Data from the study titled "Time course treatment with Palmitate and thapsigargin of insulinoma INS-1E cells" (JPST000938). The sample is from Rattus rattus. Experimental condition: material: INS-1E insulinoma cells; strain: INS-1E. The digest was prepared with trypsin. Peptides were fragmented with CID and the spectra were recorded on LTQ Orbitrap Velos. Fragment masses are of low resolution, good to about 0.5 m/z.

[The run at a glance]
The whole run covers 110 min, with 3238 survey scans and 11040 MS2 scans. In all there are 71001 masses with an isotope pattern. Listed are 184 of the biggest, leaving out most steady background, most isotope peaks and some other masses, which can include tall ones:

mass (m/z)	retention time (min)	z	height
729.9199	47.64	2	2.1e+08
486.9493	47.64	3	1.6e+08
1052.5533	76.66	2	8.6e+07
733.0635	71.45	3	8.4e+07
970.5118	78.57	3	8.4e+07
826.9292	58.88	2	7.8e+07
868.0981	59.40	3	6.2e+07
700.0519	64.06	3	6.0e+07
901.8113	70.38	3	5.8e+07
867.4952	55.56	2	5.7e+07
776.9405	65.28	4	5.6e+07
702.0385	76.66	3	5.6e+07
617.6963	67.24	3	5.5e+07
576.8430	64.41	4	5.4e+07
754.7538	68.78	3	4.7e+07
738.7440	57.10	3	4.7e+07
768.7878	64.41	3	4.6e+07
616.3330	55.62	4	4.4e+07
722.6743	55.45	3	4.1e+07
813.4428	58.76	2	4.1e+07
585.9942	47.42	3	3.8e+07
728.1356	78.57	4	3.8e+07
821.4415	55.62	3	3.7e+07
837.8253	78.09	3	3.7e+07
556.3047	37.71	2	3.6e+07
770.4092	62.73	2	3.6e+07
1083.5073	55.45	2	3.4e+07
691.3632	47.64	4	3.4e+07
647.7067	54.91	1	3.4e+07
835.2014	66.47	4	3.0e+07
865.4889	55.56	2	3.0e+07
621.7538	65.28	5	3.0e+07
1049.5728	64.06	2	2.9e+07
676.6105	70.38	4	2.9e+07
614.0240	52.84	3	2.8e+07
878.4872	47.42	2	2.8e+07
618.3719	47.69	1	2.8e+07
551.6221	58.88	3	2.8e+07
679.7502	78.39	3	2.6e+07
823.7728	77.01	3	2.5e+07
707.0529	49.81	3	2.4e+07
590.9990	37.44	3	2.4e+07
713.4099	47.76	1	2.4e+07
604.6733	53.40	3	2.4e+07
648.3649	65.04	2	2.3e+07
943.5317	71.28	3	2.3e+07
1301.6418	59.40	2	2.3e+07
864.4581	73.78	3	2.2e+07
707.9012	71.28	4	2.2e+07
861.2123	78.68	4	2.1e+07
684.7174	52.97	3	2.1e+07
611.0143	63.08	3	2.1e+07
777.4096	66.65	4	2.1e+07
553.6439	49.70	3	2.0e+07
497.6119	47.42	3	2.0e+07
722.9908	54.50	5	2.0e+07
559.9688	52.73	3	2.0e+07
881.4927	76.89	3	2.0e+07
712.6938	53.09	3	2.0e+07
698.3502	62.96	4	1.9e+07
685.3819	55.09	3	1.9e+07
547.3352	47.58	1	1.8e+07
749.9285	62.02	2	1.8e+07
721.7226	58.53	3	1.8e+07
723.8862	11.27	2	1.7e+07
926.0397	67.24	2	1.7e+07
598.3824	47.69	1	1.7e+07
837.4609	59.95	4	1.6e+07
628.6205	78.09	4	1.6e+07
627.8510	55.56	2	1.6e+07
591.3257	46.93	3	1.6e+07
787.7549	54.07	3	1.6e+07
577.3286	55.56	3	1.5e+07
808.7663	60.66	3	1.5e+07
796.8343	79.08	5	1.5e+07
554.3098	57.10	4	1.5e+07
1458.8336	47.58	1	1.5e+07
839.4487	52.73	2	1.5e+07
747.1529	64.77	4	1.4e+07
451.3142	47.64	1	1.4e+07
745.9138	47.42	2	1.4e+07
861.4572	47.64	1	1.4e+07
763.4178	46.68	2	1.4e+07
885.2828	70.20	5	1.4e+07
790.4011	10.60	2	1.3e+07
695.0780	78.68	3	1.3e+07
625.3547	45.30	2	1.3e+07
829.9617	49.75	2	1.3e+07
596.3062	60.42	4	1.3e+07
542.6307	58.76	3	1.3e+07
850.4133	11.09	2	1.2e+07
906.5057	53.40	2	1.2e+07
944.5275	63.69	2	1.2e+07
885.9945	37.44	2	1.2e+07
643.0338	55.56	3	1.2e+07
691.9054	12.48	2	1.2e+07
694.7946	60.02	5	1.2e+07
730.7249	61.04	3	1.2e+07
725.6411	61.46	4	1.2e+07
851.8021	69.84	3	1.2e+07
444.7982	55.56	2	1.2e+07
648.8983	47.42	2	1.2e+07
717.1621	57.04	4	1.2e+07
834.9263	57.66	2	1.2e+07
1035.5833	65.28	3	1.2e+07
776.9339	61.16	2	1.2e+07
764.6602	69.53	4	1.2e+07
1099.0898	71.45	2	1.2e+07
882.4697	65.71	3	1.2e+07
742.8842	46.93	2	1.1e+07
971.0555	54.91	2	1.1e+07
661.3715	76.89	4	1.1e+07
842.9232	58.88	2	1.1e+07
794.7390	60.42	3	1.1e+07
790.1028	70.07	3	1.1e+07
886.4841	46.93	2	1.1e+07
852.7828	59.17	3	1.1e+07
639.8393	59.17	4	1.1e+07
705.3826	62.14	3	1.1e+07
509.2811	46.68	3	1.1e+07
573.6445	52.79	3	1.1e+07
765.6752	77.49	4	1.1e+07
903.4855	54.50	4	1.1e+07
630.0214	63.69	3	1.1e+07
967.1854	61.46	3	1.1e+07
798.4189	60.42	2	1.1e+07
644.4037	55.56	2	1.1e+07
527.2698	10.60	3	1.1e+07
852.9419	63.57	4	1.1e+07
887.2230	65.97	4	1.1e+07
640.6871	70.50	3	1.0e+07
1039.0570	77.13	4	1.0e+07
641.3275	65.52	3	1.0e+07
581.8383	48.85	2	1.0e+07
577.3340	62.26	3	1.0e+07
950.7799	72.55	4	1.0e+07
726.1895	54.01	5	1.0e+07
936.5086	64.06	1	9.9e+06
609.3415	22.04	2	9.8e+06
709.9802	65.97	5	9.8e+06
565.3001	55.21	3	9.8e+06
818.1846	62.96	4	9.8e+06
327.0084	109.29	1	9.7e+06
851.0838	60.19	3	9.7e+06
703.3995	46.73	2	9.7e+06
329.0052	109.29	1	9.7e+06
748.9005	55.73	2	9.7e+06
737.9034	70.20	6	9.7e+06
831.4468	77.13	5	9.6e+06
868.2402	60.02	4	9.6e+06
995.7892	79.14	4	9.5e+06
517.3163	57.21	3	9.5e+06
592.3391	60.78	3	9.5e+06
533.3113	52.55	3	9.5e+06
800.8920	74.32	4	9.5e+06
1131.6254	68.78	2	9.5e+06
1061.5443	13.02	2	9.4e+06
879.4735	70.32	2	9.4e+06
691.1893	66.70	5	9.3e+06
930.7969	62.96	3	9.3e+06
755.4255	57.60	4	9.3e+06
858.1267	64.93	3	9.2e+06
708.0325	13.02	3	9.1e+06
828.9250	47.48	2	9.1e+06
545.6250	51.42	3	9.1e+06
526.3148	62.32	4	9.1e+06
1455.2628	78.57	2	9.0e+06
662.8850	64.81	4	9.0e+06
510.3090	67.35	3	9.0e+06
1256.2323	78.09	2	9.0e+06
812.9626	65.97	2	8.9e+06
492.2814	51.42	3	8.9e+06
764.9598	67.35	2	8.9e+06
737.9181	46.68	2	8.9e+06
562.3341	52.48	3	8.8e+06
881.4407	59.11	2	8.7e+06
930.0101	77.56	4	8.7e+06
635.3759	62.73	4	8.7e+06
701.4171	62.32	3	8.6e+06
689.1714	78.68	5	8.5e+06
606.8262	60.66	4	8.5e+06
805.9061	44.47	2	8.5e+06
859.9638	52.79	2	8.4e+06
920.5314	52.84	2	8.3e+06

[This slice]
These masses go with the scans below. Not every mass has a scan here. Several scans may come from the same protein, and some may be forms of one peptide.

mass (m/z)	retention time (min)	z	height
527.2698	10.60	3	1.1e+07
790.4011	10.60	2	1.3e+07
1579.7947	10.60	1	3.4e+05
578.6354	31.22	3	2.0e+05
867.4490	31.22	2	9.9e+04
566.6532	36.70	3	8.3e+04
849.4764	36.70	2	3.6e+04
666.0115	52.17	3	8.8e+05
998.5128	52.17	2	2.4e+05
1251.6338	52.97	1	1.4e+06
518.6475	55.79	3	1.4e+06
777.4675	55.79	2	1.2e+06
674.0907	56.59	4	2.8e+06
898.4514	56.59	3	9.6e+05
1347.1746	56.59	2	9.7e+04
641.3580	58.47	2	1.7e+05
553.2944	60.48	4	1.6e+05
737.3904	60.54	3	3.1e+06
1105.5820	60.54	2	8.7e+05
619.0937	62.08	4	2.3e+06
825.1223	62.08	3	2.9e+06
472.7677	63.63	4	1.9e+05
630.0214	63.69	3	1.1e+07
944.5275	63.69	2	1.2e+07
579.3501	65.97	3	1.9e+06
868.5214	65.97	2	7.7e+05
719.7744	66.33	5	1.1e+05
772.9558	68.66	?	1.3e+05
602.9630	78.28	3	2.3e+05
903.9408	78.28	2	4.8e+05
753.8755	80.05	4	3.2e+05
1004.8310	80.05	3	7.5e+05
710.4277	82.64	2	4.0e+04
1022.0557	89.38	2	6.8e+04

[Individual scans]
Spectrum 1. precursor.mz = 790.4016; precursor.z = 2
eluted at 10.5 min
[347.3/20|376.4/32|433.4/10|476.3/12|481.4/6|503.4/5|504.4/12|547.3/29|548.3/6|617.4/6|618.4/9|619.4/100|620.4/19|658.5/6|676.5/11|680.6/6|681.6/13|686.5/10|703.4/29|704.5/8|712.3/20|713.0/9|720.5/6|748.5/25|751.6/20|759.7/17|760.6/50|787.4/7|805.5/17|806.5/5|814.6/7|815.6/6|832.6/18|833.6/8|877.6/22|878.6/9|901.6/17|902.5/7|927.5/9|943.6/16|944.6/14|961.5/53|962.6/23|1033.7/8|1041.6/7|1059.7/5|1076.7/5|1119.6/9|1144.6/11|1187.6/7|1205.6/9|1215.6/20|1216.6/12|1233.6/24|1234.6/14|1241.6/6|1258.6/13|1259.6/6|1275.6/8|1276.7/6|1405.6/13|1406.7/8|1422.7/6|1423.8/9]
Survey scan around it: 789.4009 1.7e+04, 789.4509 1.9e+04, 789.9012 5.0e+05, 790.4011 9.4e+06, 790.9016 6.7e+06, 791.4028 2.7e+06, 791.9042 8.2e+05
Leading candidate: [+304.2054]-AGADEERAETAR
Estimated probability: 0.99
Source protein: T-complex protein 1 subunit beta (Cct2, Q5XIM9, Rattus norvegicus)
Peak assignments: {"619.4": "b4", "961.5": "y8", "376.4": "b1", "703.4": "y6", "547.3": "y5", "748.5": "b5", "1233.6": "b9", "962.6": "y8 M+1", "877.6": "b6", "1215.6": "b9-H2O", "347.3": "y3", "620.4": "b4 M+1", "832.6": "y7", "943.6": "y8-H2O", "1234.6": "b9 M+1", "1405.6": "b11", "504.4": "b3", "476.3": "y4 or a3", "433.4": "b2", "686.5": "y6-NH3", "878.6": "b6 M+1", "833.6": "y7 M+1", "1033.7": "b7", "1406.7": "b11 M+1", "704.5": "y6 M+1", "1187.6": "y11-NH3", "814.6": "y7-H2O", "548.3": "y5 M+1", "617.4": "b9 2+", "481.4": "y8 2+", "720.5": "a5", "1059.7": "y9-NH3"}

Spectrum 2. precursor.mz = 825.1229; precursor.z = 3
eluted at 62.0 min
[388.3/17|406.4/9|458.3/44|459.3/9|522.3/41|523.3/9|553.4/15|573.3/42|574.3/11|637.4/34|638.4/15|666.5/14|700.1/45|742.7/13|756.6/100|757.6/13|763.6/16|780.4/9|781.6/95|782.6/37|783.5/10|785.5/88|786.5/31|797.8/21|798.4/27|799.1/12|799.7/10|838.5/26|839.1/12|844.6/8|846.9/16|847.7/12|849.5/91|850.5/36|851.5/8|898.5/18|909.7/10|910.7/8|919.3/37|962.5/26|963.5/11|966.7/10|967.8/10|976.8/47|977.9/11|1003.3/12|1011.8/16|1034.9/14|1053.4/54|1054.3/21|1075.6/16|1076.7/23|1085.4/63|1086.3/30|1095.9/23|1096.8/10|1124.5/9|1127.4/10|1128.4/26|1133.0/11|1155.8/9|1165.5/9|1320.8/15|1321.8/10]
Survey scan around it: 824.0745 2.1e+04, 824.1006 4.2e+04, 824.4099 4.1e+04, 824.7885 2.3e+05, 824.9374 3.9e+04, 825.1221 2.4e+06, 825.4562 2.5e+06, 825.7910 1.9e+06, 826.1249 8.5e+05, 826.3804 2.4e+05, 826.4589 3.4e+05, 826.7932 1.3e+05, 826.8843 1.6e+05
Leading candidate: [+304.2054]-TFIDQGK[+304.2054]LIPDDVM[+15.9949]TR
Estimated probability: 0.99
Source protein: GTP:AMP phosphotransferase AK3, mitochondrial (Ak3, A0A8I6G902, Rattus norvegicus)
Peak assignments: {"756.6": "b8 2+", "781.6": "b4", "849.5": "y7", "976.8": "b12 2+", "700.1": "b7 2+", "522.3": "y4", "919.3": "b11 2+", "782.6": "b4 M+1", "850.5": "y7 M+1", "637.4": "y5", "962.5": "y8", "846.9": "y12 2+", "1075.6": "y9", "763.6": "b4-H2O", "553.4": "b2", "1034.9": "y15 2+", "666.5": "b3", "963.5": "y8 M+1", "909.7": "b5", "967.8": "b12-H2O 2+", "966.7": "b6", "406.4": "b1", "523.3": "y4 M+1", "910.7": "b5 M+1"}

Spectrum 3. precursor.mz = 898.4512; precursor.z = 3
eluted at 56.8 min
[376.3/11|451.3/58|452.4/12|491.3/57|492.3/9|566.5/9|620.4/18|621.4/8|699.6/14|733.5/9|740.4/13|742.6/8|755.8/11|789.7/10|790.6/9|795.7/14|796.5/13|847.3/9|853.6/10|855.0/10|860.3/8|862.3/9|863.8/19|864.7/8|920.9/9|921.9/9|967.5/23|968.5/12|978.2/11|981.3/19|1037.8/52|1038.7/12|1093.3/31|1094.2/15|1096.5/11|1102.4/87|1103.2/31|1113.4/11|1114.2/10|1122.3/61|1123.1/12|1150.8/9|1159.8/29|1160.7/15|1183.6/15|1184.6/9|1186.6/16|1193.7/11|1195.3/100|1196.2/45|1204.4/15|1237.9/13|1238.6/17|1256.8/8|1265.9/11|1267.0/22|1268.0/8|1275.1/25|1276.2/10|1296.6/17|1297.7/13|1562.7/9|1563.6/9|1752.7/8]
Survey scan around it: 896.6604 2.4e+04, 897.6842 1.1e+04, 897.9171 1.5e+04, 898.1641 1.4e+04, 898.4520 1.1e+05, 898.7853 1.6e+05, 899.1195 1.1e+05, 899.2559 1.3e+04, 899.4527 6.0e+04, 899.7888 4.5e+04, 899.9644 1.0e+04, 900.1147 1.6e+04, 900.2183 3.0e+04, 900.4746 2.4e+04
Leading candidate: [+304.2054]-ADELGGQRHELSENLSSDYLR
Estimated probability: 0.99
Source protein: Family with sequence similarity 135, member A (Fam135a, A0A8I5ZQV8, Rattus norvegicus)
Peak assignments: {"1102.4": "y19 2+", "1122.3": "b18 2+", "451.3": "y3", "491.3": "b2", "1037.8": "y18 2+", "1093.3": "y19-H2O 2+", "1159.8": "y20 2+", "967.5": "y8", "981.3": "y17 2+", "620.4": "b3", "1296.6": "y11", "1183.6": "y10", "699.6": "b10 2+", "740.4": "y6", "1297.7": "y11 M+1", "968.5": "y8 M+1", "452.4": "y3 M+1", "376.3": "b1", "1096.5": "y9", "855.0": "b13-H2O 2+", "853.6": "y7", "1562.7": "y13", "733.5": "b4", "1184.6": "y10 M+1", "920.9": "b14 2+", "492.3": "b2 M+1", "1150.8": "y20-H2O 2+", "566.5": "b8 2+ or y4", "1563.6": "y13 M+1", "860.3": "y14 2+", "621.4": "b3 M+1"}

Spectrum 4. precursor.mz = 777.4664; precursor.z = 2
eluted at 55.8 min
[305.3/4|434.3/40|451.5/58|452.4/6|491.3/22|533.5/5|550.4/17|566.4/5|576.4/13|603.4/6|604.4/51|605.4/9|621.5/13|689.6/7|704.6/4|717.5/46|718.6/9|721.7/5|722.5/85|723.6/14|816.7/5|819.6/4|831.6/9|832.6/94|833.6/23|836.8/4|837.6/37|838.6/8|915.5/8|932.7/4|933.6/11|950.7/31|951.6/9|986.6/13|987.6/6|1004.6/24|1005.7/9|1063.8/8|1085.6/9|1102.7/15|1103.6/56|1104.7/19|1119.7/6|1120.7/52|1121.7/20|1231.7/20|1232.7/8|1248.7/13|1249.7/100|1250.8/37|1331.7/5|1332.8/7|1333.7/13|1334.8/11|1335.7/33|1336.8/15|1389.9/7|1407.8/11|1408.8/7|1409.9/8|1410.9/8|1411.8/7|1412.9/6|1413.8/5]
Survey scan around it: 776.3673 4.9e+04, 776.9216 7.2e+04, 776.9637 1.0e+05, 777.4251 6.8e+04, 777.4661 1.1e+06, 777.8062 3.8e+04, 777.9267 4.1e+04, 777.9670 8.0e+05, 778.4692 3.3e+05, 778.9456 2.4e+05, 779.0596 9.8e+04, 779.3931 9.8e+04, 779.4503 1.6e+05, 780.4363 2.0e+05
Leading candidate: [+304.2054]-EGLIDTAVK[+304.2054]
Estimated probability: 0.99
Source protein: DNA-directed RNA polymerase subunit (Polr2a, D4A5A6, Rattus norvegicus)
Peak assignments: {"832.6": "b5", "722.5": "y4", "451.5": "y1", "1103.6": "b8", "1120.7": "y8", "604.4": "b3", "717.5": "b4", "434.3": "b1", "837.6": "y5", "950.7": "y6", "1004.6": "b7", "833.6": "b5 M+1", "491.3": "b2", "1121.7": "y8 M+1", "1104.7": "b8 M+1", "550.4": "y2", "1102.7": "y8-H2O", "723.6": "y4 M+1", "986.6": "b7-H2O", "621.5": "y3", "576.4": "a3", "933.6": "b6", "951.6": "y6 M+1", "718.6": "b4 M+1", "605.4": "b3 M+1", "1085.6": "b8-H2O", "1005.7": "b7 M+1", "915.5": "b6-H2O", "1063.8": "y7", "838.6": "y5 M+1", "987.6": "b7-H2O M+1", "452.4": "y1 M+1", "533.5": "y2-NH3", "819.6": "y5-H2O", "932.7": "y6-H2O", "704.6": "y4-H2O"}

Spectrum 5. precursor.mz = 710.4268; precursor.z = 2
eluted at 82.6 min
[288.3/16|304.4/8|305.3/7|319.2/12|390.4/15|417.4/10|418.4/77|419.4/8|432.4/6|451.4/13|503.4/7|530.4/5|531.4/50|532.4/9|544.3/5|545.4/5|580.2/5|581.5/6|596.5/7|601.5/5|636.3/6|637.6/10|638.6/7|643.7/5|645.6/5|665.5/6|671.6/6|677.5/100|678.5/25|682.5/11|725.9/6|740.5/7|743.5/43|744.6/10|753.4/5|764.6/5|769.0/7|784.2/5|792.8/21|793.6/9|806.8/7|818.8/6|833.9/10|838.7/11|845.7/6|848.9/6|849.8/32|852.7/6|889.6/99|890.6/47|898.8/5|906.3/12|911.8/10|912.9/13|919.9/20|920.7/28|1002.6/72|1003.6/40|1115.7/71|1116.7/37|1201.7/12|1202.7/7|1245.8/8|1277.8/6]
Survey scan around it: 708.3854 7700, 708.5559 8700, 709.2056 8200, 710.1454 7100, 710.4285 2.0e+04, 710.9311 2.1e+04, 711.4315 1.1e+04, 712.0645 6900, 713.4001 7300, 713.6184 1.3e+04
Leading candidate: [+304.2054]-LLPDFLLER
Estimated probability: 0.99
Source protein: Interferon-related developmental regulator 2 (Ifrd2, Q0ZFS6, Rattus norvegicus)
Peak assignments: {"677.5": "y5", "889.6": "y7", "418.4": "b1", "1002.6": "y8", "531.4": "b2", "743.5": "b4", "678.5": "y5 M+1", "390.4": "a1", "744.6": "b4 M+1", "417.4": "y3", "532.4": "b2 M+1", "1245.8": "b8", "419.4": "b1 M+1", "304.4": "y2", "503.4": "a2", "530.4": "y4"}

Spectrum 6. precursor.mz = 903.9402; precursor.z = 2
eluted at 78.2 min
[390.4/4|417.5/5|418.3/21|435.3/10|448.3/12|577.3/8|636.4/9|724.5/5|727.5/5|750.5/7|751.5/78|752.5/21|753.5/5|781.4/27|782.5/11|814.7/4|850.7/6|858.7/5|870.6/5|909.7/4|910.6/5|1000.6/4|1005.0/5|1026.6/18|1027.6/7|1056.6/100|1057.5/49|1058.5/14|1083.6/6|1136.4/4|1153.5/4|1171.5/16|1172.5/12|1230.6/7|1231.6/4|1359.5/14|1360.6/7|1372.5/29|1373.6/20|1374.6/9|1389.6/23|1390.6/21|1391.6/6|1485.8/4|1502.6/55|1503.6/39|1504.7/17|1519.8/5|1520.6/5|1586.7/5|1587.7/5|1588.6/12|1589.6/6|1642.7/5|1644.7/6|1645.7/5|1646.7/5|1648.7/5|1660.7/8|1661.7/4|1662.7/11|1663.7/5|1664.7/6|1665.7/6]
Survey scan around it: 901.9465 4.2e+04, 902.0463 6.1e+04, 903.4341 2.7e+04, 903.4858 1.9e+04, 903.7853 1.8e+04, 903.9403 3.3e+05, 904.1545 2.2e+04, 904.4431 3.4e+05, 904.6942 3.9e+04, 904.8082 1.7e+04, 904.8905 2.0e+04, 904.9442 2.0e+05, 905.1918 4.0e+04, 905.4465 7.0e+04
Leading candidate: [+304.2054]-LW[+31.9898]DFQGFEC[+57.0215]IR
Estimated probability: 0.90
Source protein: Platelet-activating factor acetylhydrolase IB subunit alpha (Pafah1b1, P63004, Rattus norvegicus)
Peak assignments: {"1056.6": "y8", "751.5": "b3", "1502.6": "b9-NH3", "1057.5": "y8 M+1", "1503.6": "b9-NH3 M+1", "1372.5": "y10-NH3", "781.4": "y6", "1389.6": "y10", "1390.6": "y10 M+1", "418.3": "b1", "752.5": "b3 M+1", "1373.6": "y10-NH3 M+1", "1026.6": "b5", "1171.5": "y9", "1359.5": "b8", "448.3": "y3", "1172.5": "y9 M+1", "782.5": "y6 M+1", "636.4": "b2", "577.3": "y4", "1027.6": "b5 M+1", "1360.6": "b8 M+1", "1230.6": "b7", "1083.6": "b6", "1519.8": "b9", "724.5": "y5", "1520.6": "b9 M+1", "870.6": "a4", "1153.5": "y9-H2O", "390.4": "a1", "1231.6": "b7 M+1"}

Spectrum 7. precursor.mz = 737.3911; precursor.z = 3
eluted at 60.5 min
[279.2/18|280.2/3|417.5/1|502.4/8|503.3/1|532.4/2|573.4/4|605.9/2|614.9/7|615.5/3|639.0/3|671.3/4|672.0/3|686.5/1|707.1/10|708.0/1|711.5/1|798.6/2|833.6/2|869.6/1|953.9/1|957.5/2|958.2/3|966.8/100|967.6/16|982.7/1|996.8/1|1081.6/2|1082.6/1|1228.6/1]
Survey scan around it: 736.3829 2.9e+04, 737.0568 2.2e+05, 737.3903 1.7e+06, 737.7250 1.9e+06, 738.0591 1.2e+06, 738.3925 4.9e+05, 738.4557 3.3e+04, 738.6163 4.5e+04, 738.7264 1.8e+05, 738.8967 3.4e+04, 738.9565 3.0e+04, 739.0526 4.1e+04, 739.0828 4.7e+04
Leading candidate: [+304.2054]-FQGEDTVM[+15.9949]IASK[+304.2054]PY
Estimated probability: 0.99
Source protein: Kinesin-1 heavy chain (Kif5b, Q2PQA9, Rattus norvegicus)
Peak assignments: {"966.8": "b12 2+", "279.2": "y2", "707.1": "b10 2+", "671.3": "b9 2+", "957.5": "b12-H2O 2+", "798.6": "y4", "1081.6": "b7", "711.5": "y3", "1082.6": "b7 M+1", "1228.6": "b8", "869.6": "y5"}

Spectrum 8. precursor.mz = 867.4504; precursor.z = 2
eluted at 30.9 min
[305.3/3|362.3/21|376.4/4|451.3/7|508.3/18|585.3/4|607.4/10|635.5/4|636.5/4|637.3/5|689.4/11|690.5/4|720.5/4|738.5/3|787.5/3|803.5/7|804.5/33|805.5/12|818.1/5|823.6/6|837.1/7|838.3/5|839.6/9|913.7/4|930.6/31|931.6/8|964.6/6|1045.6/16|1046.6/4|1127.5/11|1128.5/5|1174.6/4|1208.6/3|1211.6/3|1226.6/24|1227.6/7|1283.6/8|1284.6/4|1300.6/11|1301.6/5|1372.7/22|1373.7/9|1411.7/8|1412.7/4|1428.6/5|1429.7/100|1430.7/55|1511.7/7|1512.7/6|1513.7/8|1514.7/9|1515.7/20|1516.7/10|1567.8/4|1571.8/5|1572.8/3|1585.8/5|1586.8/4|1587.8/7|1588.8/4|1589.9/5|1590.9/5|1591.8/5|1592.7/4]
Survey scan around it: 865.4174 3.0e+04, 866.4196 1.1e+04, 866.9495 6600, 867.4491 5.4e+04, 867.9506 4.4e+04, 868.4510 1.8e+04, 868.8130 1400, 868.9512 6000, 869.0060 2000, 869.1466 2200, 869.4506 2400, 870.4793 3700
Leading candidate: [+304.2054]-GPTEDC[+57.0215]YVGK[+304.2054]
Estimated probability: 0.99
Source protein: Tissue-type plasminogen activator (Plat, P19637, Rattus norvegicus)
Peak assignments: {"804.5": "b5", "930.6": "y5", "1226.6": "b8", "1372.7": "y9", "362.3": "b1", "508.3": "y2", "1045.6": "y6", "805.5": "b5 M+1", "689.4": "b4", "1127.5": "b7", "607.4": "y3", "1373.7": "y9 M+1", "931.6": "y5 M+1", "1283.6": "b9", "451.3": "y1", "1227.6": "b8 M+1", "1128.5": "b7 M+1", "690.5": "b4 M+1", "1046.6": "y6 M+1", "1284.6": "b9 M+1", "1174.6": "y7", "1208.6": "b8-H2O"}

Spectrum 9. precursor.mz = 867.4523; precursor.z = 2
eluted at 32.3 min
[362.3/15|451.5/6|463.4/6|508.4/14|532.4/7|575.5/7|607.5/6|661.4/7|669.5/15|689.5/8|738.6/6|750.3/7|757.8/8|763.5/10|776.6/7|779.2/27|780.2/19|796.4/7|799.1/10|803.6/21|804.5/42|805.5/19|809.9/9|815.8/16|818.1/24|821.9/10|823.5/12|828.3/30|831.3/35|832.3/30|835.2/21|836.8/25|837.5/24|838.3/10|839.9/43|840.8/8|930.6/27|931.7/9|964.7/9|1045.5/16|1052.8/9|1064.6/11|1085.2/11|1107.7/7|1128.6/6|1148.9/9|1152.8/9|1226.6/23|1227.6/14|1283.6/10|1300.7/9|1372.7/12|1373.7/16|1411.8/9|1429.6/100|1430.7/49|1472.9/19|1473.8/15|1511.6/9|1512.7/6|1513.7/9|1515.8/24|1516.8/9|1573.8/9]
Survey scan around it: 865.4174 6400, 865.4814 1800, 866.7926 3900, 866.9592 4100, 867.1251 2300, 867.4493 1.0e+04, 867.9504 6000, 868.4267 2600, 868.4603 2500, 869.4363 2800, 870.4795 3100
Same precursor as scan 8. Shared peaks include that scan's b8, b9, y1, y2, y3, y5, y6 and y9.
Leading candidate: [+304.2054]-GPTEDC[+57.0215]YVGK[+304.2054]
Estimated probability: 0.90
Source protein: Tissue-type plasminogen activator (Plat, P19637, Rattus norvegicus)
Peak assignments: {"804.5": "b5", "930.6": "y5", "1226.6": "b8", "805.5": "b5 M+1", "1045.5": "y6", "362.3": "b1", "508.4": "y2", "1227.6": "b8 M+1", "1372.7": "y9", "1283.6": "b9", "931.7": "y5 M+1", "689.5": "b4", "532.4": "a3", "661.4": "a4", "776.6": "a5", "607.5": "y3", "451.5": "y1"}

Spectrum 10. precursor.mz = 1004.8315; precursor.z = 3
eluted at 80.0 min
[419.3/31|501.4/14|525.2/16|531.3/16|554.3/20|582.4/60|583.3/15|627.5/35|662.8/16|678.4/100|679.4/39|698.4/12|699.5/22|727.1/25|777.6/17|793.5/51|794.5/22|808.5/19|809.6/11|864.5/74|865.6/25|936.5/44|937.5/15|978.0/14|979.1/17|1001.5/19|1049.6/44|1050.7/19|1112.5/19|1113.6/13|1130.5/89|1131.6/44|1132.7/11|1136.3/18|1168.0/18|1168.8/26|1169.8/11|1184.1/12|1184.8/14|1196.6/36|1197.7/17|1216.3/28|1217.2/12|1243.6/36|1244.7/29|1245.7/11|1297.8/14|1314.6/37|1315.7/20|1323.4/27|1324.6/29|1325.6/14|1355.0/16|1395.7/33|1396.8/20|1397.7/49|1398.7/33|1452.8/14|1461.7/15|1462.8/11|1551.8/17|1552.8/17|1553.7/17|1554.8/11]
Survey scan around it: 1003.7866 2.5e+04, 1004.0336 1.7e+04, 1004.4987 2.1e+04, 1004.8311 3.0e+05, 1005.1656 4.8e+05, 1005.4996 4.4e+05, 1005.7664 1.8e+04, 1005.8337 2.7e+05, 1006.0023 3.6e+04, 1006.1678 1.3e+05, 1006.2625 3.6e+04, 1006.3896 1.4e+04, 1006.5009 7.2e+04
Leading candidate: [+304.2054]-NYPEQLFGAAGVM[+15.9949]AIEHADFAGVER
Estimated probability: 0.99
Source protein: T-complex protein 1 subunit beta (Cct2, Q5XIM9, Rattus norvegicus)
Peak assignments: {"678.4": "y6", "1130.5": "y10", "864.5": "y8", "582.4": "b2", "793.5": "y7", "936.5": "b5", "1131.6": "y10 M+1", "1049.6": "b6", "1314.6": "y12", "1243.6": "y11", "1196.6": "b7", "627.5": "b8 2+", "1395.7": "b10", "419.3": "b1", "1324.6": "b9", "1244.7": "y11 M+1", "1216.3": "y23 2+", "865.6": "y8 M+1", "727.1": "b11 2+", "794.5": "y7 M+1", "1396.8": "b10 M+1", "554.3": "a2", "1315.7": "y12 M+1", "1050.7": "b6 M+1", "808.5": "b4", "1001.5": "y9", "1112.5": "y10-H2O", "1168.0": "b19 2+ or y22 2+", "1552.8": "b12 M+1", "1197.7": "b7 M+1", "1551.8": "b12", "531.3": "y5", "937.5": "b5 M+1", "583.3": "b2 M+1", "1461.7": "y13", "1452.8": "b11", "501.4": "y9 2+", "1297.8": "y24 2+", "1325.6": "b9 M+1", "1462.8": "y13 M+1"}

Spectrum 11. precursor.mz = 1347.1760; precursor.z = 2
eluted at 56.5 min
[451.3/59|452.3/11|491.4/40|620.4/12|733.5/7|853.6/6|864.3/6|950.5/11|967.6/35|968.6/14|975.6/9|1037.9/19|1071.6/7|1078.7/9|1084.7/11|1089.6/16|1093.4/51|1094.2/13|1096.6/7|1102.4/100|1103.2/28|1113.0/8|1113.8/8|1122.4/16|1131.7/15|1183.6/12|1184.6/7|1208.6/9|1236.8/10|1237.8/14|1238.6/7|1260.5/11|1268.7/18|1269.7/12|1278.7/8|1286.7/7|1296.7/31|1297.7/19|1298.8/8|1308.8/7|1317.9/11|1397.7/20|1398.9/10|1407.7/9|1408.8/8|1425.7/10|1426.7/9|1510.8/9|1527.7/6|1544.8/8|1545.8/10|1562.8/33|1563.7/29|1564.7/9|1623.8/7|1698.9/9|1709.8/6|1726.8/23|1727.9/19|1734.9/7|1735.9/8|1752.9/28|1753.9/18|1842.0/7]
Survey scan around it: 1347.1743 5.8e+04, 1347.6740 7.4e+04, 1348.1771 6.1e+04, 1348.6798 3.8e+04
Same neutral mass as scan 3, at another charge and at about the same time. Recurring here: scan 3's y3, y7, y8, y9, y10, y11, y13 and y19 2+.
Leading candidate: [+304.2054]-ADELGGQRHELSENLSSDYLR
Estimated probability: 0.99
Source protein: Family with sequence similarity 135, member A (Fam135a, A0A8I5ZQV8, Rattus norvegicus)
Peak assignments: {"1102.4": "y19 2+", "451.3": "y3", "491.4": "b2", "967.6": "y8", "1562.8": "y13", "1296.7": "y11", "1563.7": "y13 M+1", "1726.8": "b13", "1397.7": "b10", "1727.9": "b13 M+1", "1297.7": "y11 M+1", "1268.7": "b9", "1131.7": "b8", "968.6": "y8 M+1", "1183.6": "y10", "620.4": "b3", "1269.7": "b9 M+1", "452.3": "y3 M+1", "950.5": "y8-NH3", "1425.7": "y12", "1398.9": "b10 M+1", "1545.8": "y13-NH3", "975.6": "b7", "1510.8": "b11", "1698.9": "a13", "1407.7": "y12-H2O", "1426.7": "y12 M+1", "1408.8": "y12-H2O M+1", "1278.7": "y11-H2O", "1544.8": "y13-H2O", "1113.8": "b8-H2O", "1113.0": "b18-H2O 2+", "1096.6": "y9", "733.5": "b4", "1184.6": "y10 M+1", "1709.8": "b13-NH3", "853.6": "y7"}

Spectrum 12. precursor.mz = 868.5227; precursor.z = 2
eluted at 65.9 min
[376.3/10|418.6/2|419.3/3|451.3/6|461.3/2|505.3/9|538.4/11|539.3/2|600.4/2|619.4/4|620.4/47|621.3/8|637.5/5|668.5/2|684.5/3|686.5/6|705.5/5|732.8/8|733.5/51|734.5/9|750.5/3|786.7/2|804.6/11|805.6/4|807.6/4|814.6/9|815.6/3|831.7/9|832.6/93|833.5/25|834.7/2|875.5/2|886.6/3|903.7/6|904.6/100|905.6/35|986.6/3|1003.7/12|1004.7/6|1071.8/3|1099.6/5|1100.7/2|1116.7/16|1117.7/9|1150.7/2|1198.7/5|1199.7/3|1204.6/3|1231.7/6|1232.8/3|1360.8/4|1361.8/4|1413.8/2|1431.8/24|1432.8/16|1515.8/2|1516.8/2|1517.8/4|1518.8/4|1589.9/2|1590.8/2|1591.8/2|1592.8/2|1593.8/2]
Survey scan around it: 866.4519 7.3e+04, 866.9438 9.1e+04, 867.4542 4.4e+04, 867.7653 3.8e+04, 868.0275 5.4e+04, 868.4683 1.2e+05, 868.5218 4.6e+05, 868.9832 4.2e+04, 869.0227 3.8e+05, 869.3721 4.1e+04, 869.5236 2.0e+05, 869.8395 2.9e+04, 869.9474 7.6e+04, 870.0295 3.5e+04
Leading candidate: [+304.2054]-AEDLVPGLVSK[+304.2054]
Estimated probability: 0.99
Source protein: tRNA (uracil-5-)-methyltransferase homolog A (Trmt2a, A6JSH8, Rattus norvegicus)
Peak assignments: {"904.6": "y6", "832.6": "b5", "733.5": "b4", "620.4": "b3", "905.6": "y6 M+1", "833.5": "b5 M+1", "1116.7": "y8", "1003.7": "y7", "538.4": "y2", "804.6": "a5", "376.3": "b1", "734.5": "b4 M+1", "814.6": "b5-H2O", "505.3": "b2", "1117.7": "y8 M+1", "621.3": "b3 M+1", "451.3": "y1", "1004.7": "y7 M+1", "1231.7": "y9", "1198.7": "b9", "637.5": "y3", "1099.6": "b8", "705.5": "a4", "807.6": "y5", "1360.8": "y10", "619.4": "y3-H2O", "1361.8": "y10 M+1", "886.6": "y6-H2O", "1232.8": "y9 M+1", "1199.7": "b9 M+1", "815.6": "b5-H2O M+1", "750.5": "y4", "1100.7": "b8 M+1", "539.3": "y2 M+1"}

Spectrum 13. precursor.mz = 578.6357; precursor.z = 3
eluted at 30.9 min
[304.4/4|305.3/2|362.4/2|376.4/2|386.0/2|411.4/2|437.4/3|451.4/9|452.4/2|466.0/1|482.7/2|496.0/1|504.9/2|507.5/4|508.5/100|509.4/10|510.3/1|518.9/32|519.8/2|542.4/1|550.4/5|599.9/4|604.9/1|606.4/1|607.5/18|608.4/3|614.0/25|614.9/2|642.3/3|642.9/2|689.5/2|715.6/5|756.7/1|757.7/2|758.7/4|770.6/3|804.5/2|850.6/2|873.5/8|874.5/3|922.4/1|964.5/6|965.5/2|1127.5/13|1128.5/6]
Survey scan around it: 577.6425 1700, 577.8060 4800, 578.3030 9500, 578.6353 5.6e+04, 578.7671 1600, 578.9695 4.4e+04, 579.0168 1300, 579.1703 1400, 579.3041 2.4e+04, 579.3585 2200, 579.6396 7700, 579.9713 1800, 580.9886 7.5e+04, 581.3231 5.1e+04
The same neutral mass as scan 8, at another charge and at about the same time. The peaks in common include scan 8's b1, b4, b5, b7, y1, y2 and y3.
Leading candidate: [+304.2054]-GPTEDC[+57.0215]YVGK[+304.2054]
Estimated probability: 0.99
Source protein: Tissue-type plasminogen activator (Plat, P19637, Rattus norvegicus)
Peak assignments: {"508.5": "y2", "614.0": "b8 2+", "607.5": "y3", "1127.5": "b7", "509.4": "y2 M+1", "451.4": "y1", "964.5": "b6", "1128.5": "b7 M+1", "304.4": "y3 2+", "608.4": "y3 M+1", "770.6": "y4", "965.5": "b6 M+1", "362.4": "b1", "689.5": "b4", "804.5": "b5", "452.4": "y1 M+1"}

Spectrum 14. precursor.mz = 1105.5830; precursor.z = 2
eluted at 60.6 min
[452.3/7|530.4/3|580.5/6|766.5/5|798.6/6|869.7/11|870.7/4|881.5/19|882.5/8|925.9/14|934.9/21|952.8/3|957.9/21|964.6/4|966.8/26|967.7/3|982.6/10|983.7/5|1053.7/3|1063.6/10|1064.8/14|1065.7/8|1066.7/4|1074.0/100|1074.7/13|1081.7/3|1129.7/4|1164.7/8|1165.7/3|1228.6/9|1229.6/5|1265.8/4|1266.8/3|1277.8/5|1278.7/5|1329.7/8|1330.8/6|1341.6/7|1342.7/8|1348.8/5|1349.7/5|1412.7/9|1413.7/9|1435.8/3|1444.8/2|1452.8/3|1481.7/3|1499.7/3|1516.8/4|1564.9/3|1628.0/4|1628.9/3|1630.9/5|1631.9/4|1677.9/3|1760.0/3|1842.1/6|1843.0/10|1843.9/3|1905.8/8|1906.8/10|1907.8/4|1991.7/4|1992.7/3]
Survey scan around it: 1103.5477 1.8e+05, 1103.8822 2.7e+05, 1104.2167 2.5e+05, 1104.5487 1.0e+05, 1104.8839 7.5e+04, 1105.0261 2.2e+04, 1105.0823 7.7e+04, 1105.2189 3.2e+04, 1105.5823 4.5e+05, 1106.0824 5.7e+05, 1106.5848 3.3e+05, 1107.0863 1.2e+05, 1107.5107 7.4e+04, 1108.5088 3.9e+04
Same neutral mass as scan 7, in a different charge state and at about the same time. Shared peaks include that scan's b7, b12 2+, y4 and y5.
Leading candidate: [+304.2054]-FQGEDTVM[+15.9949]IASK[+304.2054]PY
Estimated probability: 0.99
Source protein: Kinesin-1 heavy chain (Kif5b, Q2PQA9, Rattus norvegicus)
Peak assignments: {"966.8": "b12 2+", "881.5": "b5", "869.7": "y5", "1063.6": "b7-H2O", "982.6": "y6 or b6", "1228.6": "b8 or y8", "1413.7": "b10 M+1", "1412.7": "b10", "882.5": "b5 M+1", "1329.7": "y9", "1341.6": "b9", "452.3": "b1", "798.6": "y4", "580.5": "b2", "1330.8": "y9 M+1", "766.5": "b4", "1630.9": "y12", "1631.9": "y12 M+1", "870.7": "y5 M+1", "1129.7": "y7", "1481.7": "b11-H2O", "1499.7": "b11", "1081.7": "b7", "1444.8": "y10"}

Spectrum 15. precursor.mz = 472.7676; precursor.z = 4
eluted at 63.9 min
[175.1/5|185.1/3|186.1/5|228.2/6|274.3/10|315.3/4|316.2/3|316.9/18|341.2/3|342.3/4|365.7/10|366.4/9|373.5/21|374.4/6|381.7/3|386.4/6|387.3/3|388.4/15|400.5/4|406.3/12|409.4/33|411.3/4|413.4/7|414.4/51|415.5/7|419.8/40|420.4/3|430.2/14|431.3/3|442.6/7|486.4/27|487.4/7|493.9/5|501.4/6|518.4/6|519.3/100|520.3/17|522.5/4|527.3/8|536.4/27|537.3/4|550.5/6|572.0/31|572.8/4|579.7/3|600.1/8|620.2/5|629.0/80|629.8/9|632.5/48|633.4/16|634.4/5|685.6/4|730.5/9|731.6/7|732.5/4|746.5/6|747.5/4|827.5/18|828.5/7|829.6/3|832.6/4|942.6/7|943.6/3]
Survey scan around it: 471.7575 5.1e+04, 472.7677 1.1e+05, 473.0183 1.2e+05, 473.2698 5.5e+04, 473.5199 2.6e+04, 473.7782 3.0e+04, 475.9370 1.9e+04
Leading candidate: [+304.2054]-TLINAEDPPM[+15.9949]IVVR
Estimated probability: 0.99
Source protein: IQ motif containing GTPase activating protein 1 (Iqgap1, A0A8I6AJK7, Rattus norvegicus)
Peak assignments: {"519.3": "b2", "629.0": "y11 2+", "414.4": "y7 2+", "632.5": "b3", "409.4": "b5 2+", "572.0": "y10 2+", "536.4": "y9 2+", "486.4": "y4", "827.5": "y7", "520.3": "b2 M+1", "633.4": "y5", "406.3": "b1", "365.7": "y6 2+", "274.3": "y2", "730.5": "y6", "527.3": "y9-H2O 2+", "487.4": "y4 M+1", "942.6": "y8", "828.5": "y7 M+1", "746.5": "b4", "501.4": "b2-H2O", "175.1": "y1", "634.4": "y5 M+1", "685.6": "y12 2+", "747.5": "b4 M+1", "943.6": "y8 M+1"}

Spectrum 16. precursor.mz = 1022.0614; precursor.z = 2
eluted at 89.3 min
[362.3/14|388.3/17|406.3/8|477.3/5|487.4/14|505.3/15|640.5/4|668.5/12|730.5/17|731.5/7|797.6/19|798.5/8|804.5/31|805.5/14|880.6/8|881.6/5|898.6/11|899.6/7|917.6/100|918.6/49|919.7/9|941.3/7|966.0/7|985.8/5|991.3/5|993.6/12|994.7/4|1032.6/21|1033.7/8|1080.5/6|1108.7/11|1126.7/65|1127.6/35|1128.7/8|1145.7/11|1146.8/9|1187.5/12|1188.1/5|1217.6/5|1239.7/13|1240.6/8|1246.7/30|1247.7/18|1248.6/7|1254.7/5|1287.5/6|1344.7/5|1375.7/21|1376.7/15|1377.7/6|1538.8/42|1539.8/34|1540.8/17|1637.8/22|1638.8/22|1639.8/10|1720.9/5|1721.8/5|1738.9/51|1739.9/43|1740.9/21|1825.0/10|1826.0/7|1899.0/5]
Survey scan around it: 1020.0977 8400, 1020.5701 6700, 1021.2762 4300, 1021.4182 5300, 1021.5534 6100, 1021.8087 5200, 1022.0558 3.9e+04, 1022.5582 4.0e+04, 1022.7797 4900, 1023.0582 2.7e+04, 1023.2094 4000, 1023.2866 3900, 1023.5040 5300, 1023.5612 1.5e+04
Leading candidate: [+304.2054]-TVYETLDIGW[+31.9898]QLLR
Estimated probability: 0.80
Lower-ranked matches: other (prob. 0.20)
Source protein: V-type proton ATPase subunit B, brain isoform (Atp6v1b2, P62815, Rattus norvegicus), if the peptide is right
Peak assignments: {"917.6": "y7", "1126.7": "b7", "1738.9": "b12-NH3", "918.6": "y7 M+1", "1739.9": "b12-NH3 M+1", "1538.8": "y12", "1127.6": "b7 M+1", "1539.8": "y12 M+1", "804.5": "y6", "1246.7": "y10", "1637.8": "y13", "1638.8": "y13 M+1", "1032.6": "y8", "1375.7": "y11", "797.6": "b4", "1247.7": "y10 M+1", "730.5": "y5-NH3", "505.3": "b2", "1376.7": "y11 M+1", "805.5": "y6 M+1", "487.4": "b2-H2O", "1239.7": "b8", "668.5": "b3", "993.6": "b6-H2O", "1145.7": "y9", "1108.7": "b7-H2O", "898.6": "b5", "1146.8": "y9 M+1", "1033.7": "y8 M+1", "880.6": "b5-H2O", "406.3": "b1", "798.5": "b4 M+1", "1240.6": "b8 M+1", "731.5": "y5-NH3 M+1", "477.3": "a2", "881.6": "b5-H2O M+1", "994.7": "b6-H2O M+1", "640.5": "a3"}

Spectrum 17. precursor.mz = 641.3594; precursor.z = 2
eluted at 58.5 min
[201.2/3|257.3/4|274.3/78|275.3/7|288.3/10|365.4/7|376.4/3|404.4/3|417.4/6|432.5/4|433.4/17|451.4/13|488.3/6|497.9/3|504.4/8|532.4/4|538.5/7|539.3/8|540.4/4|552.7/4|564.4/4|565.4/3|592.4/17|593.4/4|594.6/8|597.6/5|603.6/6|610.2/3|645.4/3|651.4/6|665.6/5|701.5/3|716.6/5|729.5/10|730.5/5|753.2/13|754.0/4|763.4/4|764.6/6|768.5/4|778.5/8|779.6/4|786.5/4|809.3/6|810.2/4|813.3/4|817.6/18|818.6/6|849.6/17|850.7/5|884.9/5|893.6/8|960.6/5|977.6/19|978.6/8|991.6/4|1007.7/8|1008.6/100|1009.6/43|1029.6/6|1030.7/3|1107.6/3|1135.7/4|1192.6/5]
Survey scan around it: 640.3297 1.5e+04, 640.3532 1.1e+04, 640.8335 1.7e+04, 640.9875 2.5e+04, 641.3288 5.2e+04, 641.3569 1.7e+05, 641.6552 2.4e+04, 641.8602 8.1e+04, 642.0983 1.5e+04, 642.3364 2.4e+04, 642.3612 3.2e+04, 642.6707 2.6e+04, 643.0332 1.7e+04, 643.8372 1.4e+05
Leading candidate: [+304.2054]-QAFLEDVR
Estimated probability: 0.99
Source protein: 6-phosphogluconate dehydrogenase, decarboxylating (Pgd, P85968, Rattus norvegicus)
Peak assignments: {"1008.6": "b6", "274.3": "y2", "1009.6": "b6 M+1", "433.4": "b1", "849.6": "y7", "778.5": "y6", "504.4": "b2", "893.6": "b5", "764.6": "b4", "651.4": "b3", "850.7": "y7 M+1", "779.6": "y6 M+1", "257.3": "y2-NH3", "991.6": "b6-NH3", "1107.6": "b7"}

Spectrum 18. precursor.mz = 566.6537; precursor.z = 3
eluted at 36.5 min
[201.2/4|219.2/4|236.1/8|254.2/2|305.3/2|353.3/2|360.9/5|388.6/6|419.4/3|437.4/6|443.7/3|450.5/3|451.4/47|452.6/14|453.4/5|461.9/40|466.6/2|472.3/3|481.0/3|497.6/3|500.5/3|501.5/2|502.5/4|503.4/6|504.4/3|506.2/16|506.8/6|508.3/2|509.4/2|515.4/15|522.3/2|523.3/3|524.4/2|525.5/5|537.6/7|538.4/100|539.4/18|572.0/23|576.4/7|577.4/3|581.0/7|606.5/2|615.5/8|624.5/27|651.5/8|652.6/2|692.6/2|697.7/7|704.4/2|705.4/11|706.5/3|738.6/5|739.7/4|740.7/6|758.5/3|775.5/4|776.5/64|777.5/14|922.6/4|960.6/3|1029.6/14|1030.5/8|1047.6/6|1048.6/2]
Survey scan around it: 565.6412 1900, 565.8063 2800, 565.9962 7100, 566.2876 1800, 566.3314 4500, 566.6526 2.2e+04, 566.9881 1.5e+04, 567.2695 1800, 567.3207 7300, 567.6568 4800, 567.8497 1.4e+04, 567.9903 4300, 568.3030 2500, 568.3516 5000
Leading candidate: [+304.2054]-GVDEAPSSISK[+304.2054]
Estimated probability: 0.99
Source protein: Snf2-related CREBBP activator protein (Srcap, A0A8I5ZYJ1, Rattus norvegicus)
Peak assignments: {"538.4": "y2", "776.5": "b5", "451.4": "y1", "461.9": "y6 2+", "624.5": "b10 2+", "572.0": "b9-H2O 2+", "539.4": "y2 M+1", "515.4": "b8-H2O 2+", "777.5": "b5 M+1", "452.6": "y1 M+1", "1029.6": "b8-H2O", "705.4": "b4", "1030.5": "b8-H2O M+1", "651.5": "y3", "576.4": "b3", "581.0": "b9 2+", "437.4": "b6 2+", "1047.6": "b8", "738.6": "y4", "922.6": "y6", "706.5": "b4 M+1", "577.4": "b3 M+1", "497.6": "y7 2+", "960.6": "b7", "758.5": "b5-H2O", "1048.6": "b8 M+1", "652.6": "y3 M+1"}

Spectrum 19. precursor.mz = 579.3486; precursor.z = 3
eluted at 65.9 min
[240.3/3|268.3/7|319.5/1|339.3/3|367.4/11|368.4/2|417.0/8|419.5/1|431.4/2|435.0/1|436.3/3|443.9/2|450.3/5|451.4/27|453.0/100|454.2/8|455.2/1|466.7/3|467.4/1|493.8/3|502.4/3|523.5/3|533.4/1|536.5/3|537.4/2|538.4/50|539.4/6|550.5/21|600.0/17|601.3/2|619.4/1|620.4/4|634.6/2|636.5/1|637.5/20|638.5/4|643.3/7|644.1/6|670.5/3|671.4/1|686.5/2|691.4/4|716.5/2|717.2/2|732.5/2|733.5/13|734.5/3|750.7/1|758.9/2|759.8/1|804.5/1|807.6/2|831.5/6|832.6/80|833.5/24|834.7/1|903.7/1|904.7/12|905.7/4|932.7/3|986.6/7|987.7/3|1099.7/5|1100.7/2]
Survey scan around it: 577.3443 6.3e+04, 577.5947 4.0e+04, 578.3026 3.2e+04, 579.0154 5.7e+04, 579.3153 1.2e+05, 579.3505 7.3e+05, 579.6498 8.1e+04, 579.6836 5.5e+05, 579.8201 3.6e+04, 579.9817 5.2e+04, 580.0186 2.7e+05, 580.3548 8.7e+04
The same neutral mass as scan 12, in a different charge state and at about the same time. Recurring here: that scan's b3, b4, b5, b8, y1, y2, y3 and y6.
Leading candidate: [+304.2054]-AEDLVPGLVSK[+304.2054]
Estimated probability: 0.99
Source protein: tRNA (uracil-5-)-methyltransferase homolog A (Trmt2a, A6JSH8, Rattus norvegicus)
Peak assignments: {"453.0": "y6 2+", "832.6": "b5", "538.4": "y2", "451.4": "y1", "833.5": "b5 M+1", "637.5": "y3", "600.0": "b9 2+", "733.5": "b4", "904.7": "y6", "417.0": "b5 2+", "986.6": "b7", "539.4": "y2 M+1", "1099.7": "b8", "638.5": "y3 M+1", "905.7": "y6 M+1", "620.4": "b3", "734.5": "b4 M+1", "987.7": "b7 M+1", "502.4": "y7 2+", "1100.7": "b8 M+1", "443.9": "y6-H2O 2+"}

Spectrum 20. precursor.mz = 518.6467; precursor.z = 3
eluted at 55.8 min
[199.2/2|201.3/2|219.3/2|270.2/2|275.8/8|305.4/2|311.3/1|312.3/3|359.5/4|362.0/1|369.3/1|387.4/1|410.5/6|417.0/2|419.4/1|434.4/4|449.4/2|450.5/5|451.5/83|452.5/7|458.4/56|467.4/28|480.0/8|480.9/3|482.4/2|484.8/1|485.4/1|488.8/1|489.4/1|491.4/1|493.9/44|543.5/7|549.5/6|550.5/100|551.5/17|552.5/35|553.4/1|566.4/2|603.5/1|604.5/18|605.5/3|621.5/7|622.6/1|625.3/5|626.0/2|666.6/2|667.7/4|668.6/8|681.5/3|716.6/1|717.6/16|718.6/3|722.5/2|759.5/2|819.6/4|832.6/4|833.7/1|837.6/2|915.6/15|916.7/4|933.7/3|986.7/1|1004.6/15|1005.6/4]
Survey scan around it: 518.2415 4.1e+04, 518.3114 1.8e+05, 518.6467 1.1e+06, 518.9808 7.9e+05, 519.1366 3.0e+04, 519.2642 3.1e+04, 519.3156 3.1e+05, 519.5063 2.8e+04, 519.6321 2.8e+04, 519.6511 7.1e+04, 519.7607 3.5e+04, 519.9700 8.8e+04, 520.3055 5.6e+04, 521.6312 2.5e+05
Same neutral mass as scan 4, in a different charge state and at about the same time. The peaks in common include scan 4's b3, b4, b5, b7, y1, y2, y3 and y4.
Leading candidate: [+304.2054]-EGLIDTAVK[+304.2054]
Estimated probability: 0.99
Source protein: DNA-directed RNA polymerase subunit (Polr2a, D4A5A6, Rattus norvegicus)
Peak assignments: {"550.5": "y2", "451.5": "y1", "458.4": "b6-H2O 2+", "493.9": "b7-H2O 2+", "552.5": "b8 2+", "604.5": "b3", "551.5": "y2 M+1", "717.6": "b4", "1004.6": "b7", "915.6": "b6-H2O", "275.8": "y2 2+", "452.5": "y1 M+1", "621.5": "y3", "543.5": "b8-H2O 2+", "410.5": "y5-H2O 2+", "1005.6": "b7 M+1", "832.6": "b5", "916.7": "b6-H2O M+1", "359.5": "b4 2+", "819.6": "y5-H2O", "718.6": "b4 M+1", "605.5": "b3 M+1", "417.0": "b5 2+", "722.5": "y4", "622.6": "y3 M+1", "833.7": "b5 M+1"}

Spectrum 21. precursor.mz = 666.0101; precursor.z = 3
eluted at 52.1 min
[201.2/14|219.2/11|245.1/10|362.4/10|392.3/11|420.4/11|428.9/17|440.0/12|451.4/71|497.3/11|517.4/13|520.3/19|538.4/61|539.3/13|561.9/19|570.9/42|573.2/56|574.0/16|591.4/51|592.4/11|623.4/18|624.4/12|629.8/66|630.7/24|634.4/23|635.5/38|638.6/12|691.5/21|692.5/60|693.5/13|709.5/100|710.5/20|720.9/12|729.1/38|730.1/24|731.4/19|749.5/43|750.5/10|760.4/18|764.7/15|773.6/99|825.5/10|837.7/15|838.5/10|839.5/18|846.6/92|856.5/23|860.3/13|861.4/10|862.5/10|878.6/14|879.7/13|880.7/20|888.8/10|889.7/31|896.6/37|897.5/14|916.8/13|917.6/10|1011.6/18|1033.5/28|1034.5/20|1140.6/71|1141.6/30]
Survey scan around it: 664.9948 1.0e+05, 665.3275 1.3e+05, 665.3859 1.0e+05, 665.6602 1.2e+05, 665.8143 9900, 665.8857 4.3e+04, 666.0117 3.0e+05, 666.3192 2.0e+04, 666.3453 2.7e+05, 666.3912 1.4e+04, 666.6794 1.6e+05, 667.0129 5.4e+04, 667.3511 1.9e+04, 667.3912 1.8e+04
Leading candidate: [+304.2054]-GTGAASFDEFGNSK[+304.2054]
Estimated probability: 0.99
Source protein: Transcription initiation factor IIB (Gtf2b, P62916, Rattus norvegicus)
Peak assignments: {"709.5": "y4", "773.6": "b13 2+", "1140.6": "b9", "451.4": "y1", "538.4": "y2", "692.5": "y4-NH3", "591.4": "b4", "749.5": "b6", "570.9": "b9 2+", "635.5": "b10-H2O 2+", "896.6": "b7", "1141.6": "b9 M+1", "634.4": "y3-H2O or a5", "856.5": "y5", "691.5": "y4-H2O", "710.5": "y4 M+1", "520.3": "b3", "561.9": "b9-H2O 2+", "731.4": "b6-H2O", "1011.6": "b8", "839.5": "y5-NH3", "428.9": "y5 2+", "897.5": "b7 M+1", "693.5": "y4-NH3 M+1", "539.3": "y2 M+1", "720.9": "b12-H2O 2+", "440.0": "b7-H2O 2+", "497.3": "b8-H2O 2+", "592.4": "b4 M+1", "750.5": "b6 M+1", "362.4": "b1"}

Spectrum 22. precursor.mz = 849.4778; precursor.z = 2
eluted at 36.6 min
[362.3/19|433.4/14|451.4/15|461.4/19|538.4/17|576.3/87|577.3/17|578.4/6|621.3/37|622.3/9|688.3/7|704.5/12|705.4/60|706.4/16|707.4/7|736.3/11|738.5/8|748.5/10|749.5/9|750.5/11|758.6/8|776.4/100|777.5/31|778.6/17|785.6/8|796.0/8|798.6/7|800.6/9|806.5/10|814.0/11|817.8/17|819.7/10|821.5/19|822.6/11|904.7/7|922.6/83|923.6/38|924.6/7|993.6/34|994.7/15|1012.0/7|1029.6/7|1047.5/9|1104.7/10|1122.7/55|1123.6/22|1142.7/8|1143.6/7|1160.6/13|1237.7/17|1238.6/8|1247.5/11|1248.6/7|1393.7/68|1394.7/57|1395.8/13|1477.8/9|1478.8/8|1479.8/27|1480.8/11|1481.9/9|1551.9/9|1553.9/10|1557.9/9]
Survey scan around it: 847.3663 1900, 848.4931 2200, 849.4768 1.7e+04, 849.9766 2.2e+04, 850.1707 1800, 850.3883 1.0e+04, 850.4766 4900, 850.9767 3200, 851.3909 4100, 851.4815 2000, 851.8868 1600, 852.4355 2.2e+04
Same neutral mass as scan 18, at another charge and at about the same time. Recurring here: scan 18's b3, b4, b5, b8, y1, y2, y4 and y6.
Leading candidate: [+304.2054]-GVDEAPSSISK[+304.2054]
Estimated probability: 0.99
Source protein: Snf2-related CREBBP activator protein (Srcap, A0A8I5ZYJ1, Rattus norvegicus)
Peak assignments: {"776.4": "b5", "576.3": "b3", "922.6": "y6", "705.4": "b4", "1122.7": "y8", "923.6": "y6 M+1", "993.6": "y7", "777.5": "b5 M+1", "1123.6": "y8 M+1", "461.4": "b2", "362.3": "b1", "577.3": "b3 M+1", "538.4": "y2", "1237.7": "y9", "706.4": "b4 M+1", "994.7": "y7 M+1", "451.4": "y1", "433.4": "a2 or y1-H2O", "1160.6": "b9", "1104.7": "y8-H2O", "1047.5": "b8", "1142.7": "b9-H2O", "738.5": "y4", "1238.6": "y9 M+1", "1029.6": "b8-H2O", "1143.6": "b9-H2O M+1", "688.3": "b4-NH3", "904.7": "y6-H2O"}

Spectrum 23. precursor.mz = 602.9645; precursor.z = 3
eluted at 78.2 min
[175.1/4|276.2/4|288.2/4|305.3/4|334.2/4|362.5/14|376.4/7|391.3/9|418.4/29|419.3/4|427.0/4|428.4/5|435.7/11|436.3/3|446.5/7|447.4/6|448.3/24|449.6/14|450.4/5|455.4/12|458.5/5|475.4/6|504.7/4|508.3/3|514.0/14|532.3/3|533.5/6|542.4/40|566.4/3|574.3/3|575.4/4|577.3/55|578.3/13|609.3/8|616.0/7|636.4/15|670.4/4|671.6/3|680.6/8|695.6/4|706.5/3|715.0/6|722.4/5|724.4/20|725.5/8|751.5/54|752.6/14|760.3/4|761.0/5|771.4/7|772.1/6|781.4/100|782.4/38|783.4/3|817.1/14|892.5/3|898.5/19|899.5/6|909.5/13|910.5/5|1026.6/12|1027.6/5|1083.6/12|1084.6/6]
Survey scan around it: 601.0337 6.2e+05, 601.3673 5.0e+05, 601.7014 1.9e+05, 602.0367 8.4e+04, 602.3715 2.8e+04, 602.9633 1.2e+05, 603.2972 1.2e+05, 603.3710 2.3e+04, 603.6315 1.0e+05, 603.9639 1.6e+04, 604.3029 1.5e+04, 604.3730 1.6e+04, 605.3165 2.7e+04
The same neutral mass as scan 6, at another charge and at about the same time. The peaks in common include that scan's b2, b3, b5, b6, y3, y4, y5 and y6.
Leading candidate: [+304.2054]-LW[+31.9898]DFQGFEC[+57.0215]IR
Estimated probability: 0.90
Source protein: Platelet-activating factor acetylhydrolase IB subunit alpha (Pafah1b1, P63004, Rattus norvegicus)
Peak assignments: {"781.4": "y6", "577.3": "y4", "751.5": "b3", "542.4": "b6 2+", "782.4": "y6 M+1", "418.4": "b1", "448.3": "y3", "724.4": "y5", "898.5": "b4", "636.4": "b2", "817.1": "b10 2+", "514.0": "b5 2+", "362.5": "y5 2+", "752.6": "b3 M+1", "909.5": "y7", "578.3": "y4 M+1", "455.4": "y7 2+", "1026.6": "b5", "1083.6": "b6", "391.3": "y6 2+", "680.6": "b8 2+", "725.5": "y5 M+1", "616.0": "b7 2+", "1084.6": "b6 M+1", "899.5": "b4 M+1", "910.5": "y7 M+1", "1027.6": "b5 M+1", "288.2": "y2", "175.1": "y1", "695.6": "y10 2+", "419.3": "b1 M+1"}

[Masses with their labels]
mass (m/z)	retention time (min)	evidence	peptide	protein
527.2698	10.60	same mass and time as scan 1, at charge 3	[+304.2054]-AGADEERAETAR	Cct2
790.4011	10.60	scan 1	[+304.2054]-AGADEERAETAR	Cct2
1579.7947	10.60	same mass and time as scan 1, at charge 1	[+304.2054]-AGADEERAETAR	Cct2
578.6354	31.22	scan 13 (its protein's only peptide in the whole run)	[+304.2054]-GPTEDC[+57.0215]YVGK[+304.2054]	Plat (rests on one peptide)
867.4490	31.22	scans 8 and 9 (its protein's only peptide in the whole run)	[+304.2054]-GPTEDC[+57.0215]YVGK[+304.2054]	Plat (rests on one peptide)
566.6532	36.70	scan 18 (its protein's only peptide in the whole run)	[+304.2054]-GVDEAPSSISK[+304.2054]	Srcap (rests on one peptide)
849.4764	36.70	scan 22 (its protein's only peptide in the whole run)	[+304.2054]-GVDEAPSSISK[+304.2054]	Srcap (rests on one peptide)
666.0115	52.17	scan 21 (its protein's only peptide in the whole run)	[+304.2054]-GTGAASFDEFGNSK[+304.2054]	Gtf2b (rests on one peptide)
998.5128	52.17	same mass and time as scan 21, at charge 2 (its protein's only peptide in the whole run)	[+304.2054]-GTGAASFDEFGNSK[+304.2054]	Gtf2b (rests on one peptide)
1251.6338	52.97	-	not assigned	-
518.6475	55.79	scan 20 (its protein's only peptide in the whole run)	[+304.2054]-EGLIDTAVK[+304.2054]	Polr2a (rests on one peptide)
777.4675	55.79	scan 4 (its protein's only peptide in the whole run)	[+304.2054]-EGLIDTAVK[+304.2054]	Polr2a (rests on one peptide)
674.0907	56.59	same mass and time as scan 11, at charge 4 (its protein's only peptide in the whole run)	[+304.2054]-ADELGGQRHELSENLSSDYLR	Fam135a (rests on one peptide)
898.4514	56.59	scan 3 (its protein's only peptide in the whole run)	[+304.2054]-ADELGGQRHELSENLSSDYLR	Fam135a (rests on one peptide)
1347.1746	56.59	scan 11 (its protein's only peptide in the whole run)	[+304.2054]-ADELGGQRHELSENLSSDYLR	Fam135a (rests on one peptide)
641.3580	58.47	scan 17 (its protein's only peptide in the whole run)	[+304.2054]-QAFLEDVR	Pgd (rests on one peptide)
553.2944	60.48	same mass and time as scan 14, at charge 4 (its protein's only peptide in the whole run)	[+304.2054]-FQGEDTVM[+15.9949]IASK[+304.2054]PY	Kif5b (rests on one peptide)
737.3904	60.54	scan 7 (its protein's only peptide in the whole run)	[+304.2054]-FQGEDTVM[+15.9949]IASK[+304.2054]PY	Kif5b (rests on one peptide)
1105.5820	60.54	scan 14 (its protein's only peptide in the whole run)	[+304.2054]-FQGEDTVM[+15.9949]IASK[+304.2054]PY	Kif5b (rests on one peptide)
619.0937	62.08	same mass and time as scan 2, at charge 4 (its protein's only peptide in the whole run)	[+304.2054]-TFIDQGK[+304.2054]LIPDDVM[+15.9949]TR	Ak3 (rests on one peptide)
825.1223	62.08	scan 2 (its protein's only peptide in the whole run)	[+304.2054]-TFIDQGK[+304.2054]LIPDDVM[+15.9949]TR	Ak3 (rests on one peptide)
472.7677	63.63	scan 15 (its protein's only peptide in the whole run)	[+304.2054]-TLINAEDPPM[+15.9949]IVVR	Iqgap1 (rests on one peptide)
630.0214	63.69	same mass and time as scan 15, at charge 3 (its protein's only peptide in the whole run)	[+304.2054]-TLINAEDPPM[+15.9949]IVVR	Iqgap1 (rests on one peptide)
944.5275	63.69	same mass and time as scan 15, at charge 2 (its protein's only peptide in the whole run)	[+304.2054]-TLINAEDPPM[+15.9949]IVVR	Iqgap1 (rests on one peptide)
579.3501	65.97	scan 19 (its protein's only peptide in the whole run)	[+304.2054]-AEDLVPGLVSK[+304.2054]	Trmt2a (rests on one peptide)
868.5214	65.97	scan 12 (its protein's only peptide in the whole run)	[+304.2054]-AEDLVPGLVSK[+304.2054]	Trmt2a (rests on one peptide)
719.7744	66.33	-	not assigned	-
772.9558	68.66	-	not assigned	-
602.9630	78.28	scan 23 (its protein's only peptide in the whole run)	[+304.2054]-LW[+31.9898]DFQGFEC[+57.0215]IR	Pafah1b1 (rests on one peptide)
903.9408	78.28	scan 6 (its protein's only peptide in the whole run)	[+304.2054]-LW[+31.9898]DFQGFEC[+57.0215]IR	Pafah1b1 (rests on one peptide)
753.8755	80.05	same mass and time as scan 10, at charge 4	[+304.2054]-NYPEQLFGAAGVM[+15.9949]AIEHADFAGVER	Cct2
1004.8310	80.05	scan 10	[+304.2054]-NYPEQLFGAAGVM[+15.9949]AIEHADFAGVER	Cct2
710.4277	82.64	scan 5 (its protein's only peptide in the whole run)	[+304.2054]-LLPDFLLER	Ifrd2 (rests on one peptide)
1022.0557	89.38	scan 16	[+304.2054]-TVYETLDIGW[+31.9898]QLLR (uncertain)	Atp6v1b2, if the peptide is right

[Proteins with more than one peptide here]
- Scans 1 and 10: 2 peptides of T-complex protein 1 subunit beta (Cct2, Q5XIM9, Rattus norvegicus). These scans cover residues 14-25 and 298-322 of its 535 residues.